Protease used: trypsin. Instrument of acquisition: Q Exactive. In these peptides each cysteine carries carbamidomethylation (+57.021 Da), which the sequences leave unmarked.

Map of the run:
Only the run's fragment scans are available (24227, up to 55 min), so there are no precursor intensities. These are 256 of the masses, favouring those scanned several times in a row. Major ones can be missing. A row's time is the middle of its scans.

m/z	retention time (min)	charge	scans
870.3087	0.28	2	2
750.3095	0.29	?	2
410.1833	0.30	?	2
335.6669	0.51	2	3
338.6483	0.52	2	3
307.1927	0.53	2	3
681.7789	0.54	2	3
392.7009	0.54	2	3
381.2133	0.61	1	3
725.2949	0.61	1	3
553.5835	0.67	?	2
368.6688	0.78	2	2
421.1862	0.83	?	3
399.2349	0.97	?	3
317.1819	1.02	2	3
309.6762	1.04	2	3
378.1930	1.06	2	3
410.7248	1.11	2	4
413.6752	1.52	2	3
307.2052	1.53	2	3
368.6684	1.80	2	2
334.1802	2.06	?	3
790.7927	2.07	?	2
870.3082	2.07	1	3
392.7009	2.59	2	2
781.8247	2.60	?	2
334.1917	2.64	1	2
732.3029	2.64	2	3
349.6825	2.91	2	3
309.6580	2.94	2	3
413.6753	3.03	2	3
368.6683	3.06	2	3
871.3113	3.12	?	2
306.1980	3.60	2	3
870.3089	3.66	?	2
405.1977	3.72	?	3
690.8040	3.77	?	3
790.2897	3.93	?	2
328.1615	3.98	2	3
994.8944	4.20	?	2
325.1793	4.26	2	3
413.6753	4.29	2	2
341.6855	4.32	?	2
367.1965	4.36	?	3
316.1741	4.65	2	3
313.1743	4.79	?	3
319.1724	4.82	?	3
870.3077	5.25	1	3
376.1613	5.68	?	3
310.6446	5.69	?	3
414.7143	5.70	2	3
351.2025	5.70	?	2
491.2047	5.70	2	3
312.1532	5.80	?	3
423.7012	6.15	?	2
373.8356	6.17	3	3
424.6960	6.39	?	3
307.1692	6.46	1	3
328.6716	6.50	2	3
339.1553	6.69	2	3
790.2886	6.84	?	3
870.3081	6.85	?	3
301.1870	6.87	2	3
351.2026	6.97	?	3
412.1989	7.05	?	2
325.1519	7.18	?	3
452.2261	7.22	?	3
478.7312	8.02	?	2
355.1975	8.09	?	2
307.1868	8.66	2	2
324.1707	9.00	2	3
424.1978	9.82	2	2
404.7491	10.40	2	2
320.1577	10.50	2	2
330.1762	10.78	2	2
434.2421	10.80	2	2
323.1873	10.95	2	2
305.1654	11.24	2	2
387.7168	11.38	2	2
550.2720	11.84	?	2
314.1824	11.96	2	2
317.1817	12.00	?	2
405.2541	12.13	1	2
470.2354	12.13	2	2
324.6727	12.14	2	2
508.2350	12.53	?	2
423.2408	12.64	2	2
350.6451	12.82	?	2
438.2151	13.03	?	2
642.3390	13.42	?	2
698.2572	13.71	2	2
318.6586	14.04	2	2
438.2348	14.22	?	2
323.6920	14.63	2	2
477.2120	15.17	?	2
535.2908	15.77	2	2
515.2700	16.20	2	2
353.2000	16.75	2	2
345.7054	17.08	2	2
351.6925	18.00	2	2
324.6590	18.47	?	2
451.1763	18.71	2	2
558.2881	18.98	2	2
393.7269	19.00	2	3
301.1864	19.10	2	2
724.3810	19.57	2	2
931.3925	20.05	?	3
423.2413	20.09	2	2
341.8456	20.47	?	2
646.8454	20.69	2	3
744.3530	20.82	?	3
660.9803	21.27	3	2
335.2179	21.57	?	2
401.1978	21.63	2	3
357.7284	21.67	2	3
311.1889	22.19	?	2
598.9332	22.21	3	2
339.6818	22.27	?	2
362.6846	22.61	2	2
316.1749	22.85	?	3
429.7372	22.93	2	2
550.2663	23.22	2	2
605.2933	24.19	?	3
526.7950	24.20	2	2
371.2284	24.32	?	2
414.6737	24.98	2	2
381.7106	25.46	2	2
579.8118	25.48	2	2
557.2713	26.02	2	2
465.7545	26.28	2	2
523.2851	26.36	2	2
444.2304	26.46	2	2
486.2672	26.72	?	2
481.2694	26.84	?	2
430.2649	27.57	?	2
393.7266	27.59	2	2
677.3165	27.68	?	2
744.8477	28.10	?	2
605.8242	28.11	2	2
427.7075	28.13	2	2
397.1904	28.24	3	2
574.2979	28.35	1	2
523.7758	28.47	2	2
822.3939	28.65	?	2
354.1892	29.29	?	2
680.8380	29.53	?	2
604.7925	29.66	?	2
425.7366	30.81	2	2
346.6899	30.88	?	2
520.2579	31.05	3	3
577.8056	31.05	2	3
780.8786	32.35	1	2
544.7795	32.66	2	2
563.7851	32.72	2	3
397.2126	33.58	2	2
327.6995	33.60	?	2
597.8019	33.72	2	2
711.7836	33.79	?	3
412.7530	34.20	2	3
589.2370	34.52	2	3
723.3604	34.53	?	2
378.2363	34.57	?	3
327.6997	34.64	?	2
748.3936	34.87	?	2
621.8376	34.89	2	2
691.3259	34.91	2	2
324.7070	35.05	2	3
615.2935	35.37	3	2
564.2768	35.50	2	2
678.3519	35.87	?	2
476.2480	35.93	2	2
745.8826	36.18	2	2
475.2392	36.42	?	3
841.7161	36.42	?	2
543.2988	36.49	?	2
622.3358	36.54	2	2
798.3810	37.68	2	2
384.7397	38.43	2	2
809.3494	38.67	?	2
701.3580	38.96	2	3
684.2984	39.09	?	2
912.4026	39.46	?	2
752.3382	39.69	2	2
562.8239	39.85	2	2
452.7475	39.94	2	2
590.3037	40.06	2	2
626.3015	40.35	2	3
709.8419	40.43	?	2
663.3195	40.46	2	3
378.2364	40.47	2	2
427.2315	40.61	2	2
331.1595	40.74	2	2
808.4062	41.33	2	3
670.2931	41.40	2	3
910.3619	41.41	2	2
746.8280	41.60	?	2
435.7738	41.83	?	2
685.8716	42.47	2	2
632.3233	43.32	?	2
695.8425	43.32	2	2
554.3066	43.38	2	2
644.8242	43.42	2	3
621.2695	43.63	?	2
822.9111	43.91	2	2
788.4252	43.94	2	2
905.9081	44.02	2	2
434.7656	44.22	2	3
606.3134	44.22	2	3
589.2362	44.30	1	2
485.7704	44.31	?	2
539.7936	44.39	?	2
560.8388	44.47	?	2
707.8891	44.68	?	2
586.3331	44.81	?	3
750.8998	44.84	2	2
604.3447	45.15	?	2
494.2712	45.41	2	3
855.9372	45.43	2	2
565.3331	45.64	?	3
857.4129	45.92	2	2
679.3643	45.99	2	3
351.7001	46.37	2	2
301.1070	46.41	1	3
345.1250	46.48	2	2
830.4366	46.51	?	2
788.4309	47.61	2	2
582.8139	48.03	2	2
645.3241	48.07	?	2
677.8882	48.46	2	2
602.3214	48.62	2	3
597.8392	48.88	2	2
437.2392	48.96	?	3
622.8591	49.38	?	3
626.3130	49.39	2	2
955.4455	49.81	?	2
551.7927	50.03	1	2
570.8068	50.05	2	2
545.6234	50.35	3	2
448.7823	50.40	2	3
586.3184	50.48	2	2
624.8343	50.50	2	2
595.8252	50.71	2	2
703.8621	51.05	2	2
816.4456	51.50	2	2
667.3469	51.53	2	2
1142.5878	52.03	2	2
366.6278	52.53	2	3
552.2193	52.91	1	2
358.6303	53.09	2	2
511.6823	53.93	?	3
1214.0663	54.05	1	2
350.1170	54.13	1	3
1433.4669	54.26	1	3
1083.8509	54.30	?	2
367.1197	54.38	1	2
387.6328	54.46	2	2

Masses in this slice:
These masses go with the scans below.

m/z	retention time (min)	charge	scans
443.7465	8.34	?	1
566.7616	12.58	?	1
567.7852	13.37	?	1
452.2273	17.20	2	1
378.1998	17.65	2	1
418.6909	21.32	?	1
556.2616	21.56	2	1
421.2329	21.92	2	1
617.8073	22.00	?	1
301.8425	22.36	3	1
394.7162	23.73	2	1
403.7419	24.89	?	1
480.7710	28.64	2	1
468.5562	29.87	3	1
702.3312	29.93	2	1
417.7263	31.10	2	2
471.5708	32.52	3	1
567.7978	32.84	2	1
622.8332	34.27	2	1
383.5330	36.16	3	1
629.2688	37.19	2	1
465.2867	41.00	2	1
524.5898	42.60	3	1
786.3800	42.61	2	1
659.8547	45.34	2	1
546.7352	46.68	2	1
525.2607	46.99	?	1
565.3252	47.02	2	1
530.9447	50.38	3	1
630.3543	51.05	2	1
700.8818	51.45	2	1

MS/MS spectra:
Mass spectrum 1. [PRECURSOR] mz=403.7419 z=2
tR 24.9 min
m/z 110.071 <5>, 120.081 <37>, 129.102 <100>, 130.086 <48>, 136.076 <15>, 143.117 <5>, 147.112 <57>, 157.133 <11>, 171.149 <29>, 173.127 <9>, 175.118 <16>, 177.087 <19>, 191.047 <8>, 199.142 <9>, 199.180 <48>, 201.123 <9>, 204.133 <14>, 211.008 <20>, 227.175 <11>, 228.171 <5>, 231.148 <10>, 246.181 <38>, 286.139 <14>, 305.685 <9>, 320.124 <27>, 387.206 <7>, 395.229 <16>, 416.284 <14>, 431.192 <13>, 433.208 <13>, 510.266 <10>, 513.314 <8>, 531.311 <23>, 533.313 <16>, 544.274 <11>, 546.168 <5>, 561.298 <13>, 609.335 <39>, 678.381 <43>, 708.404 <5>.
Peptide call: KFDGIVK
Estimated confidence: 0.98
Explained peaks:
ion	m/z
y1	147.112
y2	246.181
y4	416.284
y5	531.311
y6	678.381
b5	561.298
y1-18	129.102
y1-17	130.086
y2-18	228.171
b4-17	431.192
b5-17	544.274
precursor-17^2	395.229
DGI internal	286.139
FDG internal	320.124
FDGI internal	433.208
imm F	120.081

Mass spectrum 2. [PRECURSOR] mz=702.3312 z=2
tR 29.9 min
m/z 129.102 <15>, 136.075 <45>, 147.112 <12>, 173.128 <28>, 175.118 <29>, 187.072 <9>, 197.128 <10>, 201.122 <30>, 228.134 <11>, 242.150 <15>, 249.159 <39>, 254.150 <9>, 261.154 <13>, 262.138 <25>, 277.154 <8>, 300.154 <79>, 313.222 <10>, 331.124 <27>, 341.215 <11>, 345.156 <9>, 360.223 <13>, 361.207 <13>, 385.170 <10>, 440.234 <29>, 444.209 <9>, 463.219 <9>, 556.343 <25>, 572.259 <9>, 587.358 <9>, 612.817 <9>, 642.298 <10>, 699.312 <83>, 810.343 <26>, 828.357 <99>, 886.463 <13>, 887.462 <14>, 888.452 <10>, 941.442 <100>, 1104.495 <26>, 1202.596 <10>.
Peptide call: ADLYLEGSDQHR
Estimated confidence: 0.99
Explained peaks:
ion	m/z
y1	175.118
y3	440.234
y5	642.298
y6	699.312
y7	828.357
y8	941.442
y9	1104.495
b2	187.072
b3	300.154
b4	463.219
y7-18	810.343
LY-28 internal	249.159
LY internal	277.154
SDQ internal	331.124
imm Y	136.075

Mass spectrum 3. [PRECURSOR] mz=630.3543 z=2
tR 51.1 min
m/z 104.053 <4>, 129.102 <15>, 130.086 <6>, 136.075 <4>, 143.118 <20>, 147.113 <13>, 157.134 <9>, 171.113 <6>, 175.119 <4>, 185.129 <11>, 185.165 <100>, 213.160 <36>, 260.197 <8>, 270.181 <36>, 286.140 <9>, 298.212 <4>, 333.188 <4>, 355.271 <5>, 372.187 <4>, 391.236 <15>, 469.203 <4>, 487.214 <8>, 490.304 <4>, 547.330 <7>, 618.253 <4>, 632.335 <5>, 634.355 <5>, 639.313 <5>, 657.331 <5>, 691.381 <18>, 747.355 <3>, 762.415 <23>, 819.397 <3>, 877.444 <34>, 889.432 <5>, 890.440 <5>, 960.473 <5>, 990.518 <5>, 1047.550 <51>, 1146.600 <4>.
Peptide call: IVGIDAGSGVMLK
Estimated confidence: 0.99
Explained peaks:
ion	m/z
y1	147.113
y2	260.197
y3	391.236
y4	490.304
y5	547.330
y6	634.355
y7	691.381
y8	762.415
y9	877.444
y10	990.518
y11	1047.550
b2	213.160
b3	270.181
y1-18	129.102
y1-17	130.086
a2	185.165
GI-28 internal	143.118
GI internal	171.113
GID internal	286.140
imm M	104.053

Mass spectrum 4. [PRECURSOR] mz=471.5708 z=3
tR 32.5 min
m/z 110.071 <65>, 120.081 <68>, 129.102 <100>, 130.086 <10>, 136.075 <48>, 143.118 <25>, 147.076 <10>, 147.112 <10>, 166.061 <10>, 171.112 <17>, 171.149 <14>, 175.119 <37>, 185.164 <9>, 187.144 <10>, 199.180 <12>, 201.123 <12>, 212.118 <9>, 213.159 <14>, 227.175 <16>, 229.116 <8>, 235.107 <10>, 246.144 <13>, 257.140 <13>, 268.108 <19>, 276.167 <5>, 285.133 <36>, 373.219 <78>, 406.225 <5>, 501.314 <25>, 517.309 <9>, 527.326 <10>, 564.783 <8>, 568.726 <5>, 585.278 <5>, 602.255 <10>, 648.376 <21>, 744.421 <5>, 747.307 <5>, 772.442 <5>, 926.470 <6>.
Peptide call: FHTTDYFKPTR
Estimated confidence: 0.99
Explained peaks:
ion	m/z
y1	175.119
y2	276.167
y3	373.219
y4	501.314
y5	648.376
y6^2	406.225
y7	926.470
y9^2	564.783
b2	285.133
b5	602.255
b6-18	747.307
a2	257.140
imm H	110.071
imm F	120.081
imm Y	136.075

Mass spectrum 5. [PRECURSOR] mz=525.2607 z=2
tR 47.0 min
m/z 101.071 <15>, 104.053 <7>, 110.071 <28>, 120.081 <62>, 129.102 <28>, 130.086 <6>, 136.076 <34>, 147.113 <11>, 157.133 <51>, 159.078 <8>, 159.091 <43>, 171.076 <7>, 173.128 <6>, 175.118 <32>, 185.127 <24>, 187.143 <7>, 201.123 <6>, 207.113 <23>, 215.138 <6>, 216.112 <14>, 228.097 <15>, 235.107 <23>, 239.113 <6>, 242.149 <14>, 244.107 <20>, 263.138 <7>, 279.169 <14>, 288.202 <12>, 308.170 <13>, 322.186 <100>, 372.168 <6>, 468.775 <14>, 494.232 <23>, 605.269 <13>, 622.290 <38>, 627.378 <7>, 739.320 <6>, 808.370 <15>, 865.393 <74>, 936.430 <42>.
Peptide call: LAGWQGDFR
Estimated confidence: 0.99
Explained peaks:
ion	m/z
y1	175.118
y2	322.186
y4	494.232
y5	622.290
y6	808.370
y7	865.393
y8	936.430
b2	185.127
b3	242.149
y5-17	605.269
a2	157.133
GW-28 internal	216.112
GW internal	244.107
GWQ internal	372.168
imm Q	101.071
imm F	120.081
imm W	159.091

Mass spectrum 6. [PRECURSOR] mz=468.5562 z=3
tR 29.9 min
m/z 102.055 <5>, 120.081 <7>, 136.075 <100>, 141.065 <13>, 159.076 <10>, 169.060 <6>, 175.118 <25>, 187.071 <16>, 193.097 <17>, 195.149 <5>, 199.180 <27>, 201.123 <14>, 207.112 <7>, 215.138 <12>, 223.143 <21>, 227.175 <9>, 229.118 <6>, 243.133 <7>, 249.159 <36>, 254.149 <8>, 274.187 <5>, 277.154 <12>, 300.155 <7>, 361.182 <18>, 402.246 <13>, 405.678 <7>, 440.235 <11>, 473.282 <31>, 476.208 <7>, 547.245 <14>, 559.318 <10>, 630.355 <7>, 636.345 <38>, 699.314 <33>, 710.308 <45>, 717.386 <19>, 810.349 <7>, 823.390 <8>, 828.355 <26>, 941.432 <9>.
Same neutral mass as scan 2, in a different charge state and at about the same time. Shared peaks include scan 2's b2, b3, y1, y3, y6, y7 and y8.
Peptide call: ADLYLEGSDQHR
Estimated confidence: 0.99
Explained peaks:
ion	m/z
y1	175.118
y3	440.235
y6	699.314
y7	828.355
y8	941.432
b2	187.071
b3	300.155
y7-18	810.349
y7-18^2	405.678
b2-18	169.060
a2	159.076
imm E	102.055
imm Y	136.075

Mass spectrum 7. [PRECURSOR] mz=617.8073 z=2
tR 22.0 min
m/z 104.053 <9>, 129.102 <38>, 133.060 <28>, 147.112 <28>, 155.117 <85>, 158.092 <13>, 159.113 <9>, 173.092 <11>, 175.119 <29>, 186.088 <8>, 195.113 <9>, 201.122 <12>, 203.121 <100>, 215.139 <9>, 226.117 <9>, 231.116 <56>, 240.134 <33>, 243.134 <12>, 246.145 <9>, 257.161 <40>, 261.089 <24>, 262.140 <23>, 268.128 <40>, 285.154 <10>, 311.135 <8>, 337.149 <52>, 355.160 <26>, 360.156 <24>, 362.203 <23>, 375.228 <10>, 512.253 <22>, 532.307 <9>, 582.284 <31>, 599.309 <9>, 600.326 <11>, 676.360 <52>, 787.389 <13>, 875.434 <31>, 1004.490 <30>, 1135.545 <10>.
Peptide call: VMEAQGSGLTNK
Estimated confidence: 0.98
Explained peaks:
ion	m/z
y1	147.112
y3	362.203
y5	532.307
y7	676.360
y10	1004.490
y11	1135.545
b2	231.116
b3	360.156
y1-18	129.102
y8-17	787.389
a2	203.121
imm M	104.053

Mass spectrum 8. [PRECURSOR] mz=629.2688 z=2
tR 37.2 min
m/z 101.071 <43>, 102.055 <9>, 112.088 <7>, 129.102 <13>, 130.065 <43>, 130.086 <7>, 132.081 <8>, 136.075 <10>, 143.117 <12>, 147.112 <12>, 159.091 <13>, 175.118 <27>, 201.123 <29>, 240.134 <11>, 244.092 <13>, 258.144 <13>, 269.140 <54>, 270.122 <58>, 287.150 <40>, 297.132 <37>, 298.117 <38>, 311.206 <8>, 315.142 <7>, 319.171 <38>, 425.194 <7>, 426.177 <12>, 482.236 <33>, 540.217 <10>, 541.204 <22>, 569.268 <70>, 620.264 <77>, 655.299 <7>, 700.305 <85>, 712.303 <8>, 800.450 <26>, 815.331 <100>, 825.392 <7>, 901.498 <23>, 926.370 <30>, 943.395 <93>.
Peptide call: QWQDMSYGSR
Estimated confidence: 0.99
Explained peaks:
ion	m/z
y1	175.118
y3	319.171
y4	482.236
y5	569.268
y6	700.305
y7	815.331
y8	943.395
b2	315.142
y8-17	926.370
b2-18	297.132
b2-17	298.117
b3-18	425.194
b3-17	426.177
b4-18	540.217
b4-17	541.204
a1	101.071
a2	287.150
precursor-18^2	620.264
QD internal	244.092
imm R-17	112.088
imm Y	136.075
imm W	159.091

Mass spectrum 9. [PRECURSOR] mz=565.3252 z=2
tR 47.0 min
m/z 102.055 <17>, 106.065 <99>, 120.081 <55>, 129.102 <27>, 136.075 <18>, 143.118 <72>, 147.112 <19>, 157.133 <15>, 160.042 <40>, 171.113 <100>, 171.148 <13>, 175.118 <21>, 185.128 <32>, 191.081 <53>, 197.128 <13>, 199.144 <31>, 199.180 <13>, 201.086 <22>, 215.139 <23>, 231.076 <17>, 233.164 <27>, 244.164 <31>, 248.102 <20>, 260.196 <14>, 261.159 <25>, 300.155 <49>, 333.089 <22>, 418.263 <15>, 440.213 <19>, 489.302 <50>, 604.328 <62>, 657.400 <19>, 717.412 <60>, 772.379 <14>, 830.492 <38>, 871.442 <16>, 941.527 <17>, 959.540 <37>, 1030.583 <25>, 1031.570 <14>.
Peptide call: VAELIDAGTLK
Estimated confidence: 0.99
Explained peaks:
ion	m/z
y1	147.112
y2	260.196
y4	418.263
y5	489.302
y6	604.328
y7	717.412
y8	830.492
y9	959.540
y10	1030.583
b2	171.113
b3	300.155
y1-18	129.102
y9-18	941.527
a2	143.118
TL-18 internal	197.128
AE internal	201.086
TL internal	215.139
imm E	102.055

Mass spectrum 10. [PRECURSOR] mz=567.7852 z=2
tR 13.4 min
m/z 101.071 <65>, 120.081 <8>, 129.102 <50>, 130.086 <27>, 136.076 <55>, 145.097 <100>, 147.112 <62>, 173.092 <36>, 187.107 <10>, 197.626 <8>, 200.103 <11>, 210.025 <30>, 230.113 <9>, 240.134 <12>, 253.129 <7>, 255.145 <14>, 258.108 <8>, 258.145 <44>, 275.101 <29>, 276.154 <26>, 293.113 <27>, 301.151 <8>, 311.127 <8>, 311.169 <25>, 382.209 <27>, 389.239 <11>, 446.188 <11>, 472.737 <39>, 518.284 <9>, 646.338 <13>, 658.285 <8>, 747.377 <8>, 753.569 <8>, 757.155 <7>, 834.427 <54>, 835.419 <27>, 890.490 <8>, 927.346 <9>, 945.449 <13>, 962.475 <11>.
Peptide call: TAQSTQEIEK
Estimated confidence: 0.99
Explained peaks:
ion	m/z
y1	147.112
y2	276.154
y3	389.239
y4	518.284
y5	646.338
y6	747.377
y7	834.427
y8	962.475
b2	173.092
b3	301.151
y1-18	129.102
y1-17	130.086
y2-18	258.145
y8-17	945.449
y8-18^2	472.737
a2	145.097
AQ internal	200.103
TQ internal	230.113
QE internal	258.108
STQE internal	446.188
imm Q	101.071

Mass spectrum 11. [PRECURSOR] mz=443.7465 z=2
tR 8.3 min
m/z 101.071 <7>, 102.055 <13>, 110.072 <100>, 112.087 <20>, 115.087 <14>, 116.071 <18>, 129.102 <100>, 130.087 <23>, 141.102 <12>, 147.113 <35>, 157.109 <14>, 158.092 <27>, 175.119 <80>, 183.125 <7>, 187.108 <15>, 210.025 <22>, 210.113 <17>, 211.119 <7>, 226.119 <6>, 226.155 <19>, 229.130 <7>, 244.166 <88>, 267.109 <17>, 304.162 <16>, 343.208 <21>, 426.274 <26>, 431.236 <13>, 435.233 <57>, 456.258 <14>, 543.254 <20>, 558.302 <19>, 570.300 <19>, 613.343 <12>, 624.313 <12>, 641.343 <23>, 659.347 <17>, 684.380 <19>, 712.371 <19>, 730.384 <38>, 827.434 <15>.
Peptide call: RAVENAAR
Estimated confidence: 0.99
Explained peaks:
ion	m/z
y1	175.119
y4	431.236
y6	659.347
y7	730.384
b4	456.258
b5	570.300
b6	641.343
b7	712.371
y1-18	157.109
y1-17	158.092
y2-17	229.130
y5-17	543.254
b2-17	211.119
b6-17	624.313
a6	613.343
a7	684.380
precursor-17^2	435.233
imm E	102.055
imm R-17	112.087

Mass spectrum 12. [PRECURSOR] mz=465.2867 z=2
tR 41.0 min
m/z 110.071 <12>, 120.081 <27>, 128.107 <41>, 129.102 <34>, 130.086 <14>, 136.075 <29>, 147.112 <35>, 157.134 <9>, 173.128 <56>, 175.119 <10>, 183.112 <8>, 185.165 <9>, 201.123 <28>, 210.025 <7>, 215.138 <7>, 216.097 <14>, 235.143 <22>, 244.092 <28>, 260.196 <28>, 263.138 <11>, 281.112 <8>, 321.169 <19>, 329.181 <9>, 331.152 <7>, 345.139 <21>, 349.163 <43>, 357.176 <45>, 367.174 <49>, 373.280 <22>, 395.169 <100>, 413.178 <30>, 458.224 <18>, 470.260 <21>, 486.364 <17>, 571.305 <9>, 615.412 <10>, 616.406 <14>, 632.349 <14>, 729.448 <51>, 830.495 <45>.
Peptide call: VTNELLLK
Estimated confidence: 0.99
Explained peaks:
ion	m/z
y1	147.112
y2	260.196
y3	373.280
y4	486.364
y6	729.448
y7	830.495
b2	201.123
y1-18	129.102
y1-17	130.086
b2-18	183.112
a2	173.128
TNE internal	345.139
NEL internal	357.176
TNEL internal	458.224
NELL internal	470.260

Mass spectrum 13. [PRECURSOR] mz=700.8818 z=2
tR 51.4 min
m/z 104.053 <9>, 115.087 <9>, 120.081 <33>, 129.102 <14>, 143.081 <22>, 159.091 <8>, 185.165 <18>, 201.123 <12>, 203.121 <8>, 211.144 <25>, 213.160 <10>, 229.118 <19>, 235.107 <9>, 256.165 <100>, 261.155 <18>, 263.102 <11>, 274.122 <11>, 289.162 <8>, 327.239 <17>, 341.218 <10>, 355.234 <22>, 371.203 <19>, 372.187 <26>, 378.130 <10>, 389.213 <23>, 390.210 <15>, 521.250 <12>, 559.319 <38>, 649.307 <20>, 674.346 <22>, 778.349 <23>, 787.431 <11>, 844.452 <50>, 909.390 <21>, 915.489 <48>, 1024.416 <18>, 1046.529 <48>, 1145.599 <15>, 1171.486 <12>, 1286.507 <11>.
Peptide call: AALVMAGLDGIQNK
Estimated confidence: 0.99
Explained peaks:
ion	m/z
y2	261.155
y3	389.213
y5	559.319
y6	674.346
y7	787.431
y8	844.452
y9	915.489
y10	1046.529
y11	1145.599
b2	143.081
b3	256.165
b4	355.234
y1-18	129.102
y3-18	371.203
y3-17	372.187
a2	115.087
a4	327.239
LV-28 internal	185.165
LD-28 internal	201.123
LV internal	213.160
LD internal	229.118
imm M	104.053

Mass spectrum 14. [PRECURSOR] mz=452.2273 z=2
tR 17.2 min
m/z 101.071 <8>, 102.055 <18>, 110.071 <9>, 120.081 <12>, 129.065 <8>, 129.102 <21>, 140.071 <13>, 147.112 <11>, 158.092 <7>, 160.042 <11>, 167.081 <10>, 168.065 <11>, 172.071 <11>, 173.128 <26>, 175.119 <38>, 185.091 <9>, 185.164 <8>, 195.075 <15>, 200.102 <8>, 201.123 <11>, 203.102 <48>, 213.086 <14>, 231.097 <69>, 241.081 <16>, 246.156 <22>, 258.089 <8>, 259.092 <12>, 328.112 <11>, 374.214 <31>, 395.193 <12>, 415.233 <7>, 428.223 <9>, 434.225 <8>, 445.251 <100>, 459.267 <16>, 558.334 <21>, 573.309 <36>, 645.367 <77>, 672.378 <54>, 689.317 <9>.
Peptide call: EESLAQAR
Estimated confidence: 0.90
Explained peaks:
ion	m/z
y1	175.119
y2	246.156
y3	374.214
y4	445.251
y5	558.334
y6	645.367
b2	259.092
y1-17	158.092
y4-17	428.223
b2-18	241.081
b3-18	328.112
a1	102.055
a2	231.097
SL-28 internal	173.128
AQ internal	200.102
SL internal	201.123
imm Q	101.071

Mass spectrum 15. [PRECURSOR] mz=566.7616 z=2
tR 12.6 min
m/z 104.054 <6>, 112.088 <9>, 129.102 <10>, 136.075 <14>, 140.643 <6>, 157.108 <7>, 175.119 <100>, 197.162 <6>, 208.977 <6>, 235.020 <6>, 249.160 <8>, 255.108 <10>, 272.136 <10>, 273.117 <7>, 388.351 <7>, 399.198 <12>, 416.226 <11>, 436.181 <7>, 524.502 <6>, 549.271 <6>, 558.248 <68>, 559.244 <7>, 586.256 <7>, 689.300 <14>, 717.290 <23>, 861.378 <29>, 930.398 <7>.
Peptide call: RDEANMPGSR
Estimated confidence: 0.98
Explained peaks:
ion	m/z
y1	175.119
y4	416.226
y8	861.378
b2	272.136
b5	586.256
b6	717.290
b8^2	436.181
y1-18	157.108
y4-17	399.198
b2-17	255.108
a6	689.300
precursor-17^2	558.248
imm M	104.054
imm R-17	112.088

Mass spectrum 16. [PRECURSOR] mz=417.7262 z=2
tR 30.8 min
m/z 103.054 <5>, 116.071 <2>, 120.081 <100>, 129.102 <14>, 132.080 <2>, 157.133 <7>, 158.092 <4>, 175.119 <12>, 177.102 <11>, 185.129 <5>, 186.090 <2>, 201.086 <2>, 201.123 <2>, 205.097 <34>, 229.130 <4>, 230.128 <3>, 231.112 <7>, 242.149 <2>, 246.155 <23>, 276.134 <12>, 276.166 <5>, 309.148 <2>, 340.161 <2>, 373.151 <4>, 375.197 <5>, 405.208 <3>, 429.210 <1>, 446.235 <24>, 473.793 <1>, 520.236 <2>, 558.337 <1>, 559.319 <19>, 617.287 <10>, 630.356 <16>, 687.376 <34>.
Peptide call: FGALAEAR
Estimated confidence: 0.99
Explained peaks:
ion	m/z
y1	175.119
y2	246.155
y3	375.197
y4	446.235
y5	559.319
y6	630.356
y7	687.376
b2	205.097
b3	276.134
y1-17	158.092
y2-17	229.130
y4-17	429.210
a2	177.102
AL-28 internal	157.133
AL internal	185.129
AE internal	201.086
GAL internal	242.149
imm F	120.081

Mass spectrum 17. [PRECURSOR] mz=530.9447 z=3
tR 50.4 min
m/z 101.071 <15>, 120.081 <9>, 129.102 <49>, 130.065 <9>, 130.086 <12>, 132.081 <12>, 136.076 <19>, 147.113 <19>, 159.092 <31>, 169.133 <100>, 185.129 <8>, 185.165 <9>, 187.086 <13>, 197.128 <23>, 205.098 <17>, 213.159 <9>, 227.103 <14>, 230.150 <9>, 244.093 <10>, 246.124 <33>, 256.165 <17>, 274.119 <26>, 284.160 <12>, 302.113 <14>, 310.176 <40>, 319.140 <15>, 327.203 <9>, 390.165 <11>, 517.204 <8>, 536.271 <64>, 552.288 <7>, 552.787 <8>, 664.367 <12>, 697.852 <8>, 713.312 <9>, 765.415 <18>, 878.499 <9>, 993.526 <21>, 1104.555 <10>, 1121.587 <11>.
Peptide call: PVSWQDLTKPEYK
Estimated confidence: 0.99
Explained peaks:
ion	m/z
y1	147.113
y2	310.176
y4	536.271
y5	664.367
y6	765.415
y7	878.499
y8	993.526
y9	1121.587
y11^2	697.852
b2	197.128
b3	284.160
y1-18	129.102
y1-17	130.086
y9-17	1104.555
y9-18^2	552.288
y9-17^2	552.787
a2	169.133
a3	256.165
PE internal	227.103
TK internal	230.150
QD internal	244.093
SW-28 internal	246.124
SW internal	274.119
TKP internal	327.203
PEY internal	390.165
SWQD internal	517.204
imm Q	101.071
imm Y	136.076
imm W	159.092

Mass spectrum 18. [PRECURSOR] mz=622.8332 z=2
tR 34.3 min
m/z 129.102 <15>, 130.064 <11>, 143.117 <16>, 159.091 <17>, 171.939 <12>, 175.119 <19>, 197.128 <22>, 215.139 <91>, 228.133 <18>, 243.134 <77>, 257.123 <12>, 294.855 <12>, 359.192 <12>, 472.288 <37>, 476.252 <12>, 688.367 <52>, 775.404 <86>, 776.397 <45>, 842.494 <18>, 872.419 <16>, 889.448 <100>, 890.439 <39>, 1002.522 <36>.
Peptide call: ELLNSGGNSVVR
Estimated confidence: 0.99
Explained peaks:
ion	m/z
y1	175.119
y7	688.367
y8	775.404
y9	889.448
y10	1002.522
b2	243.134
b9	872.419
a2	215.139
LN internal	228.133

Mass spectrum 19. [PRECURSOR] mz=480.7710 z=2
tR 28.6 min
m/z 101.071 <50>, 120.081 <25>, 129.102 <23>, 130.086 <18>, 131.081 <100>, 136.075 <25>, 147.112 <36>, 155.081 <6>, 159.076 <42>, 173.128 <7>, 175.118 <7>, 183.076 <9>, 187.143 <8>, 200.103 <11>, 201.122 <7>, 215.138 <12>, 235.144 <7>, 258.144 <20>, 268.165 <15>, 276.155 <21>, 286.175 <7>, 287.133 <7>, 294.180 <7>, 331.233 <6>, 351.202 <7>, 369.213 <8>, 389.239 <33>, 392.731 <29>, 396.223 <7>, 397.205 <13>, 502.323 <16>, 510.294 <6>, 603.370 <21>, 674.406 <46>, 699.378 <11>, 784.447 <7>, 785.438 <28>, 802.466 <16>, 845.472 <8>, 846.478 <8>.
Peptide call: SAQATLLEK
Estimated confidence: 0.99
Explained peaks:
ion	m/z
y1	147.112
y2	276.155
y3	389.239
y4	502.323
y5	603.370
y6	674.406
y7	802.466
b2	159.076
b3	287.133
y1-18	129.102
y1-17	130.086
y2-18	258.144
y7-18	784.447
y7-17	785.438
y7-18^2	392.731
a2	131.081
TL-28 internal	187.143
AQ internal	200.103
TL internal	215.138
ATL-18 internal	268.165
ATL internal	286.175
imm Q	101.071

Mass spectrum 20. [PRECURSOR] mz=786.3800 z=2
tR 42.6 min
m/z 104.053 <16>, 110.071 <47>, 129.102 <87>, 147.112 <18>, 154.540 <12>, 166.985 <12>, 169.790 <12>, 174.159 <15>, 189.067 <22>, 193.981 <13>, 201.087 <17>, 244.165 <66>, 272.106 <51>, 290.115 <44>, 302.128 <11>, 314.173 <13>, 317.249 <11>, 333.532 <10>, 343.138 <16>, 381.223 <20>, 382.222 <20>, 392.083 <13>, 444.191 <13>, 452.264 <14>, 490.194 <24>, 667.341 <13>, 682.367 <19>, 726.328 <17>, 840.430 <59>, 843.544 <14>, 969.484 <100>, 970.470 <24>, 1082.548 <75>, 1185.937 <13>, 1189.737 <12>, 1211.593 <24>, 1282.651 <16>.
Peptide call: MGTAEIESAMVAHPK
Estimated confidence: 0.99
Explained peaks:
ion	m/z
y1	147.112
y2	244.165
y3	381.223
y4	452.264
y6	682.367
y8	840.430
y9	969.484
y10	1082.548
y11	1211.593
y12	1282.651
b2	189.067
b3	290.115
b5	490.194
y1-18	129.102
b3-18	272.106
b4-18	343.138
AE internal	201.087
imm M	104.053
imm H	110.071

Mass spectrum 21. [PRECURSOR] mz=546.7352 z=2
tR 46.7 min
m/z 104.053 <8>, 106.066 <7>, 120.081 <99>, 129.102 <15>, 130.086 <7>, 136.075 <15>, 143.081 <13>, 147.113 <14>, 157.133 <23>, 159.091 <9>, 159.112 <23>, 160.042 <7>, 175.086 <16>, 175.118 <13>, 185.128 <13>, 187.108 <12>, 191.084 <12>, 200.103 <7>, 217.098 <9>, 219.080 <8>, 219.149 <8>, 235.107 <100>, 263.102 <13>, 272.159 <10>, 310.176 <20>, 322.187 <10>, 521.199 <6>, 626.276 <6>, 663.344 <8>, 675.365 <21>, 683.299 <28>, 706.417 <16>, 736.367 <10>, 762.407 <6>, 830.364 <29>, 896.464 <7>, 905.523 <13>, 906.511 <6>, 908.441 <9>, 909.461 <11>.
Peptide call: DFFGSNDYK
Estimated confidence: 0.99
Explained peaks:
ion	m/z
y1	147.113
y2	310.176
y5	626.276
y6	683.299
y7	830.364
b2	263.102
y1-18	129.102
y1-17	130.086
a2	235.107
imm F	120.081
imm Y	136.075

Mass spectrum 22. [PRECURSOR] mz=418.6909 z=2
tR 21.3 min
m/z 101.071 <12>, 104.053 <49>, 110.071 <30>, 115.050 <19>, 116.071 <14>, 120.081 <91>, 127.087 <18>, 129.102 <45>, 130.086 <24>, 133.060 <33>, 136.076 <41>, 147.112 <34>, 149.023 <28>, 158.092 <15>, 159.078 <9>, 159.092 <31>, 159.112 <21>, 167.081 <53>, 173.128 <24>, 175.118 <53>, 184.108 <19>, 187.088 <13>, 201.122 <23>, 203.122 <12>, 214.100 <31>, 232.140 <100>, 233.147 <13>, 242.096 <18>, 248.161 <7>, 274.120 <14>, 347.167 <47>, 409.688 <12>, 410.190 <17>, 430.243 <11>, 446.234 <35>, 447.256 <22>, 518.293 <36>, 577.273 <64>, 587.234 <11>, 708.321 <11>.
Peptide call: QMMVDGR
Estimated confidence: 0.99
Explained peaks:
ion	m/z
y1	175.118
y2	232.140
y3	347.167
y4	446.234
y5	577.273
y6	708.321
y1-17	158.092
b2-18	242.096
b5-18	587.234
a1	101.071
precursor-18^2	409.688
imm M	104.053

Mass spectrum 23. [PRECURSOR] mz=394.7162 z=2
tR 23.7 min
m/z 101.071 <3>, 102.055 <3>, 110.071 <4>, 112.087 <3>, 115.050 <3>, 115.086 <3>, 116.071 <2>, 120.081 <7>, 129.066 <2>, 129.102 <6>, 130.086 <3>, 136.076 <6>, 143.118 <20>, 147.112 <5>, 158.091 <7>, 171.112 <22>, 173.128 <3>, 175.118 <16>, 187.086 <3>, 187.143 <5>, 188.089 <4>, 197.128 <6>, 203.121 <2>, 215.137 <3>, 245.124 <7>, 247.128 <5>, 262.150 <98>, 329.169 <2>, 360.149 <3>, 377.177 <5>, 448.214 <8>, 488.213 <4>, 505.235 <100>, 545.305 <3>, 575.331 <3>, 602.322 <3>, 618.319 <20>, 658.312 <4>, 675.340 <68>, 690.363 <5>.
Peptide call: LGIGADSR
Estimated confidence: 0.99
Explained peaks:
ion	m/z
y1	175.118
y2	262.150
y3	377.177
y4	448.214
y5	505.235
y6	618.319
y7	675.340
b2	171.112
y1-17	158.091
y2-17	245.124
y3-17	360.149
y5-17	488.213
y7-17	658.312
y7-18^2	329.169
a2	143.118
GA-28 internal	101.071
GA internal	129.066
imm R-17	112.087

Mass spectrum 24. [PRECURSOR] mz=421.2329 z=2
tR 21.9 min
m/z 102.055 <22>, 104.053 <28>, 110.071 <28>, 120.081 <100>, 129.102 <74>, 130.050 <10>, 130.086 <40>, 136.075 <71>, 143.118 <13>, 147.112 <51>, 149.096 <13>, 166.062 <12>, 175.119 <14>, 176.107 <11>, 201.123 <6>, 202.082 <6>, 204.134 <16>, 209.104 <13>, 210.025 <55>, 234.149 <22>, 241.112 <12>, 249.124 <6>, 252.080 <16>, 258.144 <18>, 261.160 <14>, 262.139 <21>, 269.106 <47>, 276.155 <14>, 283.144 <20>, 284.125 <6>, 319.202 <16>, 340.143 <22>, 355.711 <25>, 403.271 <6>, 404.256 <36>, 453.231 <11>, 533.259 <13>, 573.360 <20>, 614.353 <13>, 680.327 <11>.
Peptide call: MHALIEK
Estimated confidence: 0.99
Explained peaks:
ion	m/z
y1	147.112
y2	276.155
y5	573.360
y6^2	355.711
b2	269.106
b3	340.143
b4	453.231
y1-18	129.102
y1-17	130.086
y2-18	258.144
a2	241.112
imm E	102.055
imm M	104.053
imm H	110.071

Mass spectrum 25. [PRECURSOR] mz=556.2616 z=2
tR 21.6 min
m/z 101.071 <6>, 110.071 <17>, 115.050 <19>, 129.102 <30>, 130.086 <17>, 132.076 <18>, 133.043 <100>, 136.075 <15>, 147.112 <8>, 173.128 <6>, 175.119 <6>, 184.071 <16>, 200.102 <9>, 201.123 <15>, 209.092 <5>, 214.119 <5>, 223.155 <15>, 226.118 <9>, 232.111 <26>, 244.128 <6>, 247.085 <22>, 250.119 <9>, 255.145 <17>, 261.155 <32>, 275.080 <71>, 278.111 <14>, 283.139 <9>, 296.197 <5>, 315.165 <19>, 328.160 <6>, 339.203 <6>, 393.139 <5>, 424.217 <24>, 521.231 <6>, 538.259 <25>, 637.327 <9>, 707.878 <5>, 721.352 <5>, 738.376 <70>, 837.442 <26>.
Peptide call: GGCVTVNYNK
Estimated confidence: 0.99
Explained peaks:
ion	m/z
y1	147.112
y2	261.155
y3	424.217
y4	538.259
y5	637.327
y6	738.376
y7	837.442
b2	115.050
b3	275.080
y1-18	129.102
y1-17	130.086
y2-17	244.128
y4-17	521.231
y6-17	721.352
a3	247.085
VT-28 internal	173.128
VT internal	201.123
VN internal	214.119
NY-28 internal	250.119
NY internal	278.111
TVN internal	315.165
imm C(cam)	133.043
imm Y	136.075

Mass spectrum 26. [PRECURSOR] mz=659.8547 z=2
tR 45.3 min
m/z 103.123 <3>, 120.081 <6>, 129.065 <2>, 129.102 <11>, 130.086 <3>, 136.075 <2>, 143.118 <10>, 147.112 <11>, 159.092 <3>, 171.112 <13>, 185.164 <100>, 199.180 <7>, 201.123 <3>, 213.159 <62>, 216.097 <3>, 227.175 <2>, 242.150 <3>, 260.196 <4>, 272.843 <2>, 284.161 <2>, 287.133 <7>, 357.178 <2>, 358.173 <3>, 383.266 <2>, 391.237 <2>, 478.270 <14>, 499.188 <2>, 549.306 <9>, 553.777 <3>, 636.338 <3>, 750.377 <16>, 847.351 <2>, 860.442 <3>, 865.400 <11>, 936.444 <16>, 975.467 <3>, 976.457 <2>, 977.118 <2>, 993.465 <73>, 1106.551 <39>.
Peptide call: VIIGADNSASMLK
Estimated confidence: 0.99
Explained peaks:
ion	m/z
y1	147.112
y2	260.196
y3	391.237
y4	478.270
y5	549.306
y6	636.338
y7	750.377
y8	865.400
y9	936.444
y10	993.465
y11	1106.551
y11^2	553.777
b2	213.159
b4	383.266
y1-18	129.102
y1-17	130.086
a2	185.164
GA internal	129.065
IG-28 internal	143.118
IG internal	171.112
II-28 internal	199.180
II internal	227.175
IGA internal	242.150
IGAD internal	357.178

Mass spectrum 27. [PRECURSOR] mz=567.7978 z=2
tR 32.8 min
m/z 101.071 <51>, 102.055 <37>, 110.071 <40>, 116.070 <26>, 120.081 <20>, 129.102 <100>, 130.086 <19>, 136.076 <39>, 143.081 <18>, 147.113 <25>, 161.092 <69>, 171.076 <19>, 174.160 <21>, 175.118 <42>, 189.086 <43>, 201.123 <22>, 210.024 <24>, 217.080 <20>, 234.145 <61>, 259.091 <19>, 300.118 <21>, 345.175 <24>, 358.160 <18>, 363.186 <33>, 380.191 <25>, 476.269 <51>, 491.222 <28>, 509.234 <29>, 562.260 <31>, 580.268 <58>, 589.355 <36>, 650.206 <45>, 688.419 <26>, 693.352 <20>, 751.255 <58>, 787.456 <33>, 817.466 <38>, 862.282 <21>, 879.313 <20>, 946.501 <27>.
Peptide call: TSEEVILESK
Estimated confidence: 0.99
Explained peaks:
ion	m/z
y1	147.113
y2	234.145
y3	363.186
y4	476.269
y5	589.355
y6	688.419
y7	817.466
y8	946.501
b2	189.086
y1-18	129.102
y1-17	130.086
y3-18	345.175
b2-18	171.076
b3-18	300.118
a2	161.092
EEV internal	358.160
imm E	102.055

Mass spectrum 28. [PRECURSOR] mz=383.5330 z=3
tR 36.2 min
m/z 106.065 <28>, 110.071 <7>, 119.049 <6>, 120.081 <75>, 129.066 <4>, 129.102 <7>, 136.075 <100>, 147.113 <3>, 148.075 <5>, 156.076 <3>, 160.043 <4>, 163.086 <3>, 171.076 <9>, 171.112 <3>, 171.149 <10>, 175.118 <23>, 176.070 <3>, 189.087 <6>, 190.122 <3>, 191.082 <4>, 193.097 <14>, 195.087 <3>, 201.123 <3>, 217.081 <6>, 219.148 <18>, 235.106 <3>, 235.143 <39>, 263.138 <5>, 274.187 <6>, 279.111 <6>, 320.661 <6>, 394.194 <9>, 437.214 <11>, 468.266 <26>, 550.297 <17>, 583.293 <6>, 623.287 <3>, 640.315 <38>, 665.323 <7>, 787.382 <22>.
Peptide call: YVVFGDGHVR
Estimated confidence: 0.99
Explained peaks:
ion	m/z
y1	175.118
y2	274.187
y4	468.266
y5	583.293
y6	640.315
y6^2	320.661
y7	787.382
y7^2	394.194
b2	263.138
y6-17	623.287
a2	235.143
GH internal	195.087
imm H	110.071
imm F	120.081
imm Y	136.075

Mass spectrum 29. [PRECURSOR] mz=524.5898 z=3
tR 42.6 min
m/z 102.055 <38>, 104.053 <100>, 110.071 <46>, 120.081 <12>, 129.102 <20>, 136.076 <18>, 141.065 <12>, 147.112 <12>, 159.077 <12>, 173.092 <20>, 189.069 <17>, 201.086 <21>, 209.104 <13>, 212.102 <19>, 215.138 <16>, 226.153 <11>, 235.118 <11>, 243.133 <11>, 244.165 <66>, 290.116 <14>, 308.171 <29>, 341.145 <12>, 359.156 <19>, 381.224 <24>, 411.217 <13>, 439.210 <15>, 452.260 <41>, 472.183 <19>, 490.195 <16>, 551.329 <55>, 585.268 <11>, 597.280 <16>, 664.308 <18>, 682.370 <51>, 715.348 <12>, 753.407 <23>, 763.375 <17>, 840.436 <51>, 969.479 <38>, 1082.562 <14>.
Same neutral mass as scan 20, at another charge and at about the same time. Shared peaks include scan 20's y1, y2, y3, y4, y6, y8, y9 and y10.
Peptide call: MGTAEIESAMVAHPK
Estimated confidence: 0.99
Explained peaks:
ion	m/z
y1	147.112
y2	244.165
y3	381.224
y4	452.260
y5	551.329
y6	682.370
y7	753.407
y8	840.436
y9	969.479
y10	1082.562
b2	189.069
b3	290.116
b5	490.195
y1-18	129.102
y2-18	226.153
b5-18	472.183
b6-18	585.268
GT-18 internal	141.065
GT internal	159.077
TA internal	173.092
AE internal	201.086
AH internal	209.104
EI-28 internal	215.138
HP internal	235.118
EI internal	243.133
VAH internal	308.171
GTAE internal	359.156
MVAH internal	439.210
imm E	102.055
imm M	104.053
imm H	110.071

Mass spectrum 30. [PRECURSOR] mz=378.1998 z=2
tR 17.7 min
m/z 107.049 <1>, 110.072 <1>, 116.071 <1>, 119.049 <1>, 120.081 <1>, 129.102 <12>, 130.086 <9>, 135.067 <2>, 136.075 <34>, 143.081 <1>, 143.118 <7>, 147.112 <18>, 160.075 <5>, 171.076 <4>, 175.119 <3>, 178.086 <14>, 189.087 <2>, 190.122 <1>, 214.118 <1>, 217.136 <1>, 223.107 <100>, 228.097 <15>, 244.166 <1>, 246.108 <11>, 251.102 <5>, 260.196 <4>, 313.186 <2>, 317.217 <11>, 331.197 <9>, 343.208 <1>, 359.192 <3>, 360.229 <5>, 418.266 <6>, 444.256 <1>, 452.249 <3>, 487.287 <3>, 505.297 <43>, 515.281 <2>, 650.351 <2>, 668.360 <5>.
Peptide call: SYSTGIK
Estimated confidence: 0.98
Explained peaks:
ion	m/z
y1	147.112
y2	260.196
y3	317.217
y4	418.266
y5	505.297
y6	668.360
b2	251.102
y1-18	129.102
y1-17	130.086
y5-18	487.287
y6-18	650.351
a2	223.107
ST-18 internal	171.076
ST internal	189.087
STG-18 internal	228.097
STG internal	246.108
STGI internal	359.192
imm Y	136.075

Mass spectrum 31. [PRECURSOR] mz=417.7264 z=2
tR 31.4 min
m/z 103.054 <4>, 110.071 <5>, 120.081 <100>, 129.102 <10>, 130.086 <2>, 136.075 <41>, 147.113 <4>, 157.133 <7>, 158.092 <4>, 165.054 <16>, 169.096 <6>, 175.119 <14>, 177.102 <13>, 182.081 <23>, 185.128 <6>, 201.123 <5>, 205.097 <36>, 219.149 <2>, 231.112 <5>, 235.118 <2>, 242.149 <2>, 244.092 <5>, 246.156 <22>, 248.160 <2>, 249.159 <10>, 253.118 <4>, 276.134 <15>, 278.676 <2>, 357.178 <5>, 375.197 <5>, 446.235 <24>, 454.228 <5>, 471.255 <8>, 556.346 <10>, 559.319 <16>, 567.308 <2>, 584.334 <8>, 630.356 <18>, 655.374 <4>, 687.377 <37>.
The same precursor as scan 16. The peaks in common include that scan's b3, y1, y2, y3, y4, y5, y6 and y7.
Peptide call: FGALAEAR
Estimated confidence: 0.99
Explained peaks:
ion	m/z
y1	175.119
y2	246.156
y3	375.197
y4	446.235
y5	559.319
y6	630.356
y7	687.377
b2	205.097
b3	276.134
y1-17	158.092
a2	177.102
AL-28 internal	157.133
AL internal	185.128
GAL internal	242.149
imm F	120.081

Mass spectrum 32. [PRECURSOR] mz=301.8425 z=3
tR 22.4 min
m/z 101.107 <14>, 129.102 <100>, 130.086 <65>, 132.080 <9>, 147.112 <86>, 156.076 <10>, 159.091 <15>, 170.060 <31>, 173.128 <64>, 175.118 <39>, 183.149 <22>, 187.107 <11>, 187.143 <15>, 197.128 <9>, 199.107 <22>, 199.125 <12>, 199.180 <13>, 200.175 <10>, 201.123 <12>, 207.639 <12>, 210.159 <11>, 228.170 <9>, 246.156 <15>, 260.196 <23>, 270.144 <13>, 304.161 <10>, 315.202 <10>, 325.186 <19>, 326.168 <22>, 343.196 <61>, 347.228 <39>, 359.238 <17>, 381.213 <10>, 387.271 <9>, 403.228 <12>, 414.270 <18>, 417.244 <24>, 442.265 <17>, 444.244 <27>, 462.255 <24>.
Peptide call: KVDVDSLK
Estimated confidence: 0.99
Explained peaks:
ion	m/z
y1	147.112
y2	260.196
y3	347.228
y4	462.255
b2	228.170
b3	343.196
b4	442.265
y1-18	129.102
y1-17	130.086
y4-18	444.244
b2-18	210.159
b3-18	325.186
b3-17	326.168
b5-18^2	270.144
a1	101.107
a2	200.175
a3	315.202
a4	414.270
SL-28 internal	173.128
SL internal	201.123

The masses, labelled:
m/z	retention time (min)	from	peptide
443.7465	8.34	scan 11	RAVENAAR
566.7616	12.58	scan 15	RDEANMPGSR
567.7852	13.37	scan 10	TAQSTQEIEK
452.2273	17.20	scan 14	EESLAQAR
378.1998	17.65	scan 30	SYSTGIK
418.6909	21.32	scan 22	QMMVDGR
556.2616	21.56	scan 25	GGCVTVNYNK
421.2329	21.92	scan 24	MHALIEK
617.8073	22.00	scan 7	VMEAQGSGLTNK
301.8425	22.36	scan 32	KVDVDSLK
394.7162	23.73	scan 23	LGIGADSR
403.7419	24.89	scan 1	KFDGIVK
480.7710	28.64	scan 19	SAQATLLEK
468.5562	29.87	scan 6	ADLYLEGSDQHR
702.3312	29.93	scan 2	ADLYLEGSDQHR
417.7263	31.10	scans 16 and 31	FGALAEAR
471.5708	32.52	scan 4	FHTTDYFKPTR
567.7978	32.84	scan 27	TSEEVILESK
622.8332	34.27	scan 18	ELLNSGGNSVVR
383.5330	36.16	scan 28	YVVFGDGHVR
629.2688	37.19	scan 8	QWQDMSYGSR
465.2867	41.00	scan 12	VTNELLLK
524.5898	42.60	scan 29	MGTAEIESAMVAHPK
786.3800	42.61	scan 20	MGTAEIESAMVAHPK
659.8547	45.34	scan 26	VIIGADNSASMLK
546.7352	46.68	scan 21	DFFGSNDYK
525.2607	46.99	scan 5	LAGWQGDFR
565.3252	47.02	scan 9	VAELIDAGTLK
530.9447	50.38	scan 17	PVSWQDLTKPEYK
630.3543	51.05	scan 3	IVGIDAGSGVMLK
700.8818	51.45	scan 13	AALVMAGLDGIQNK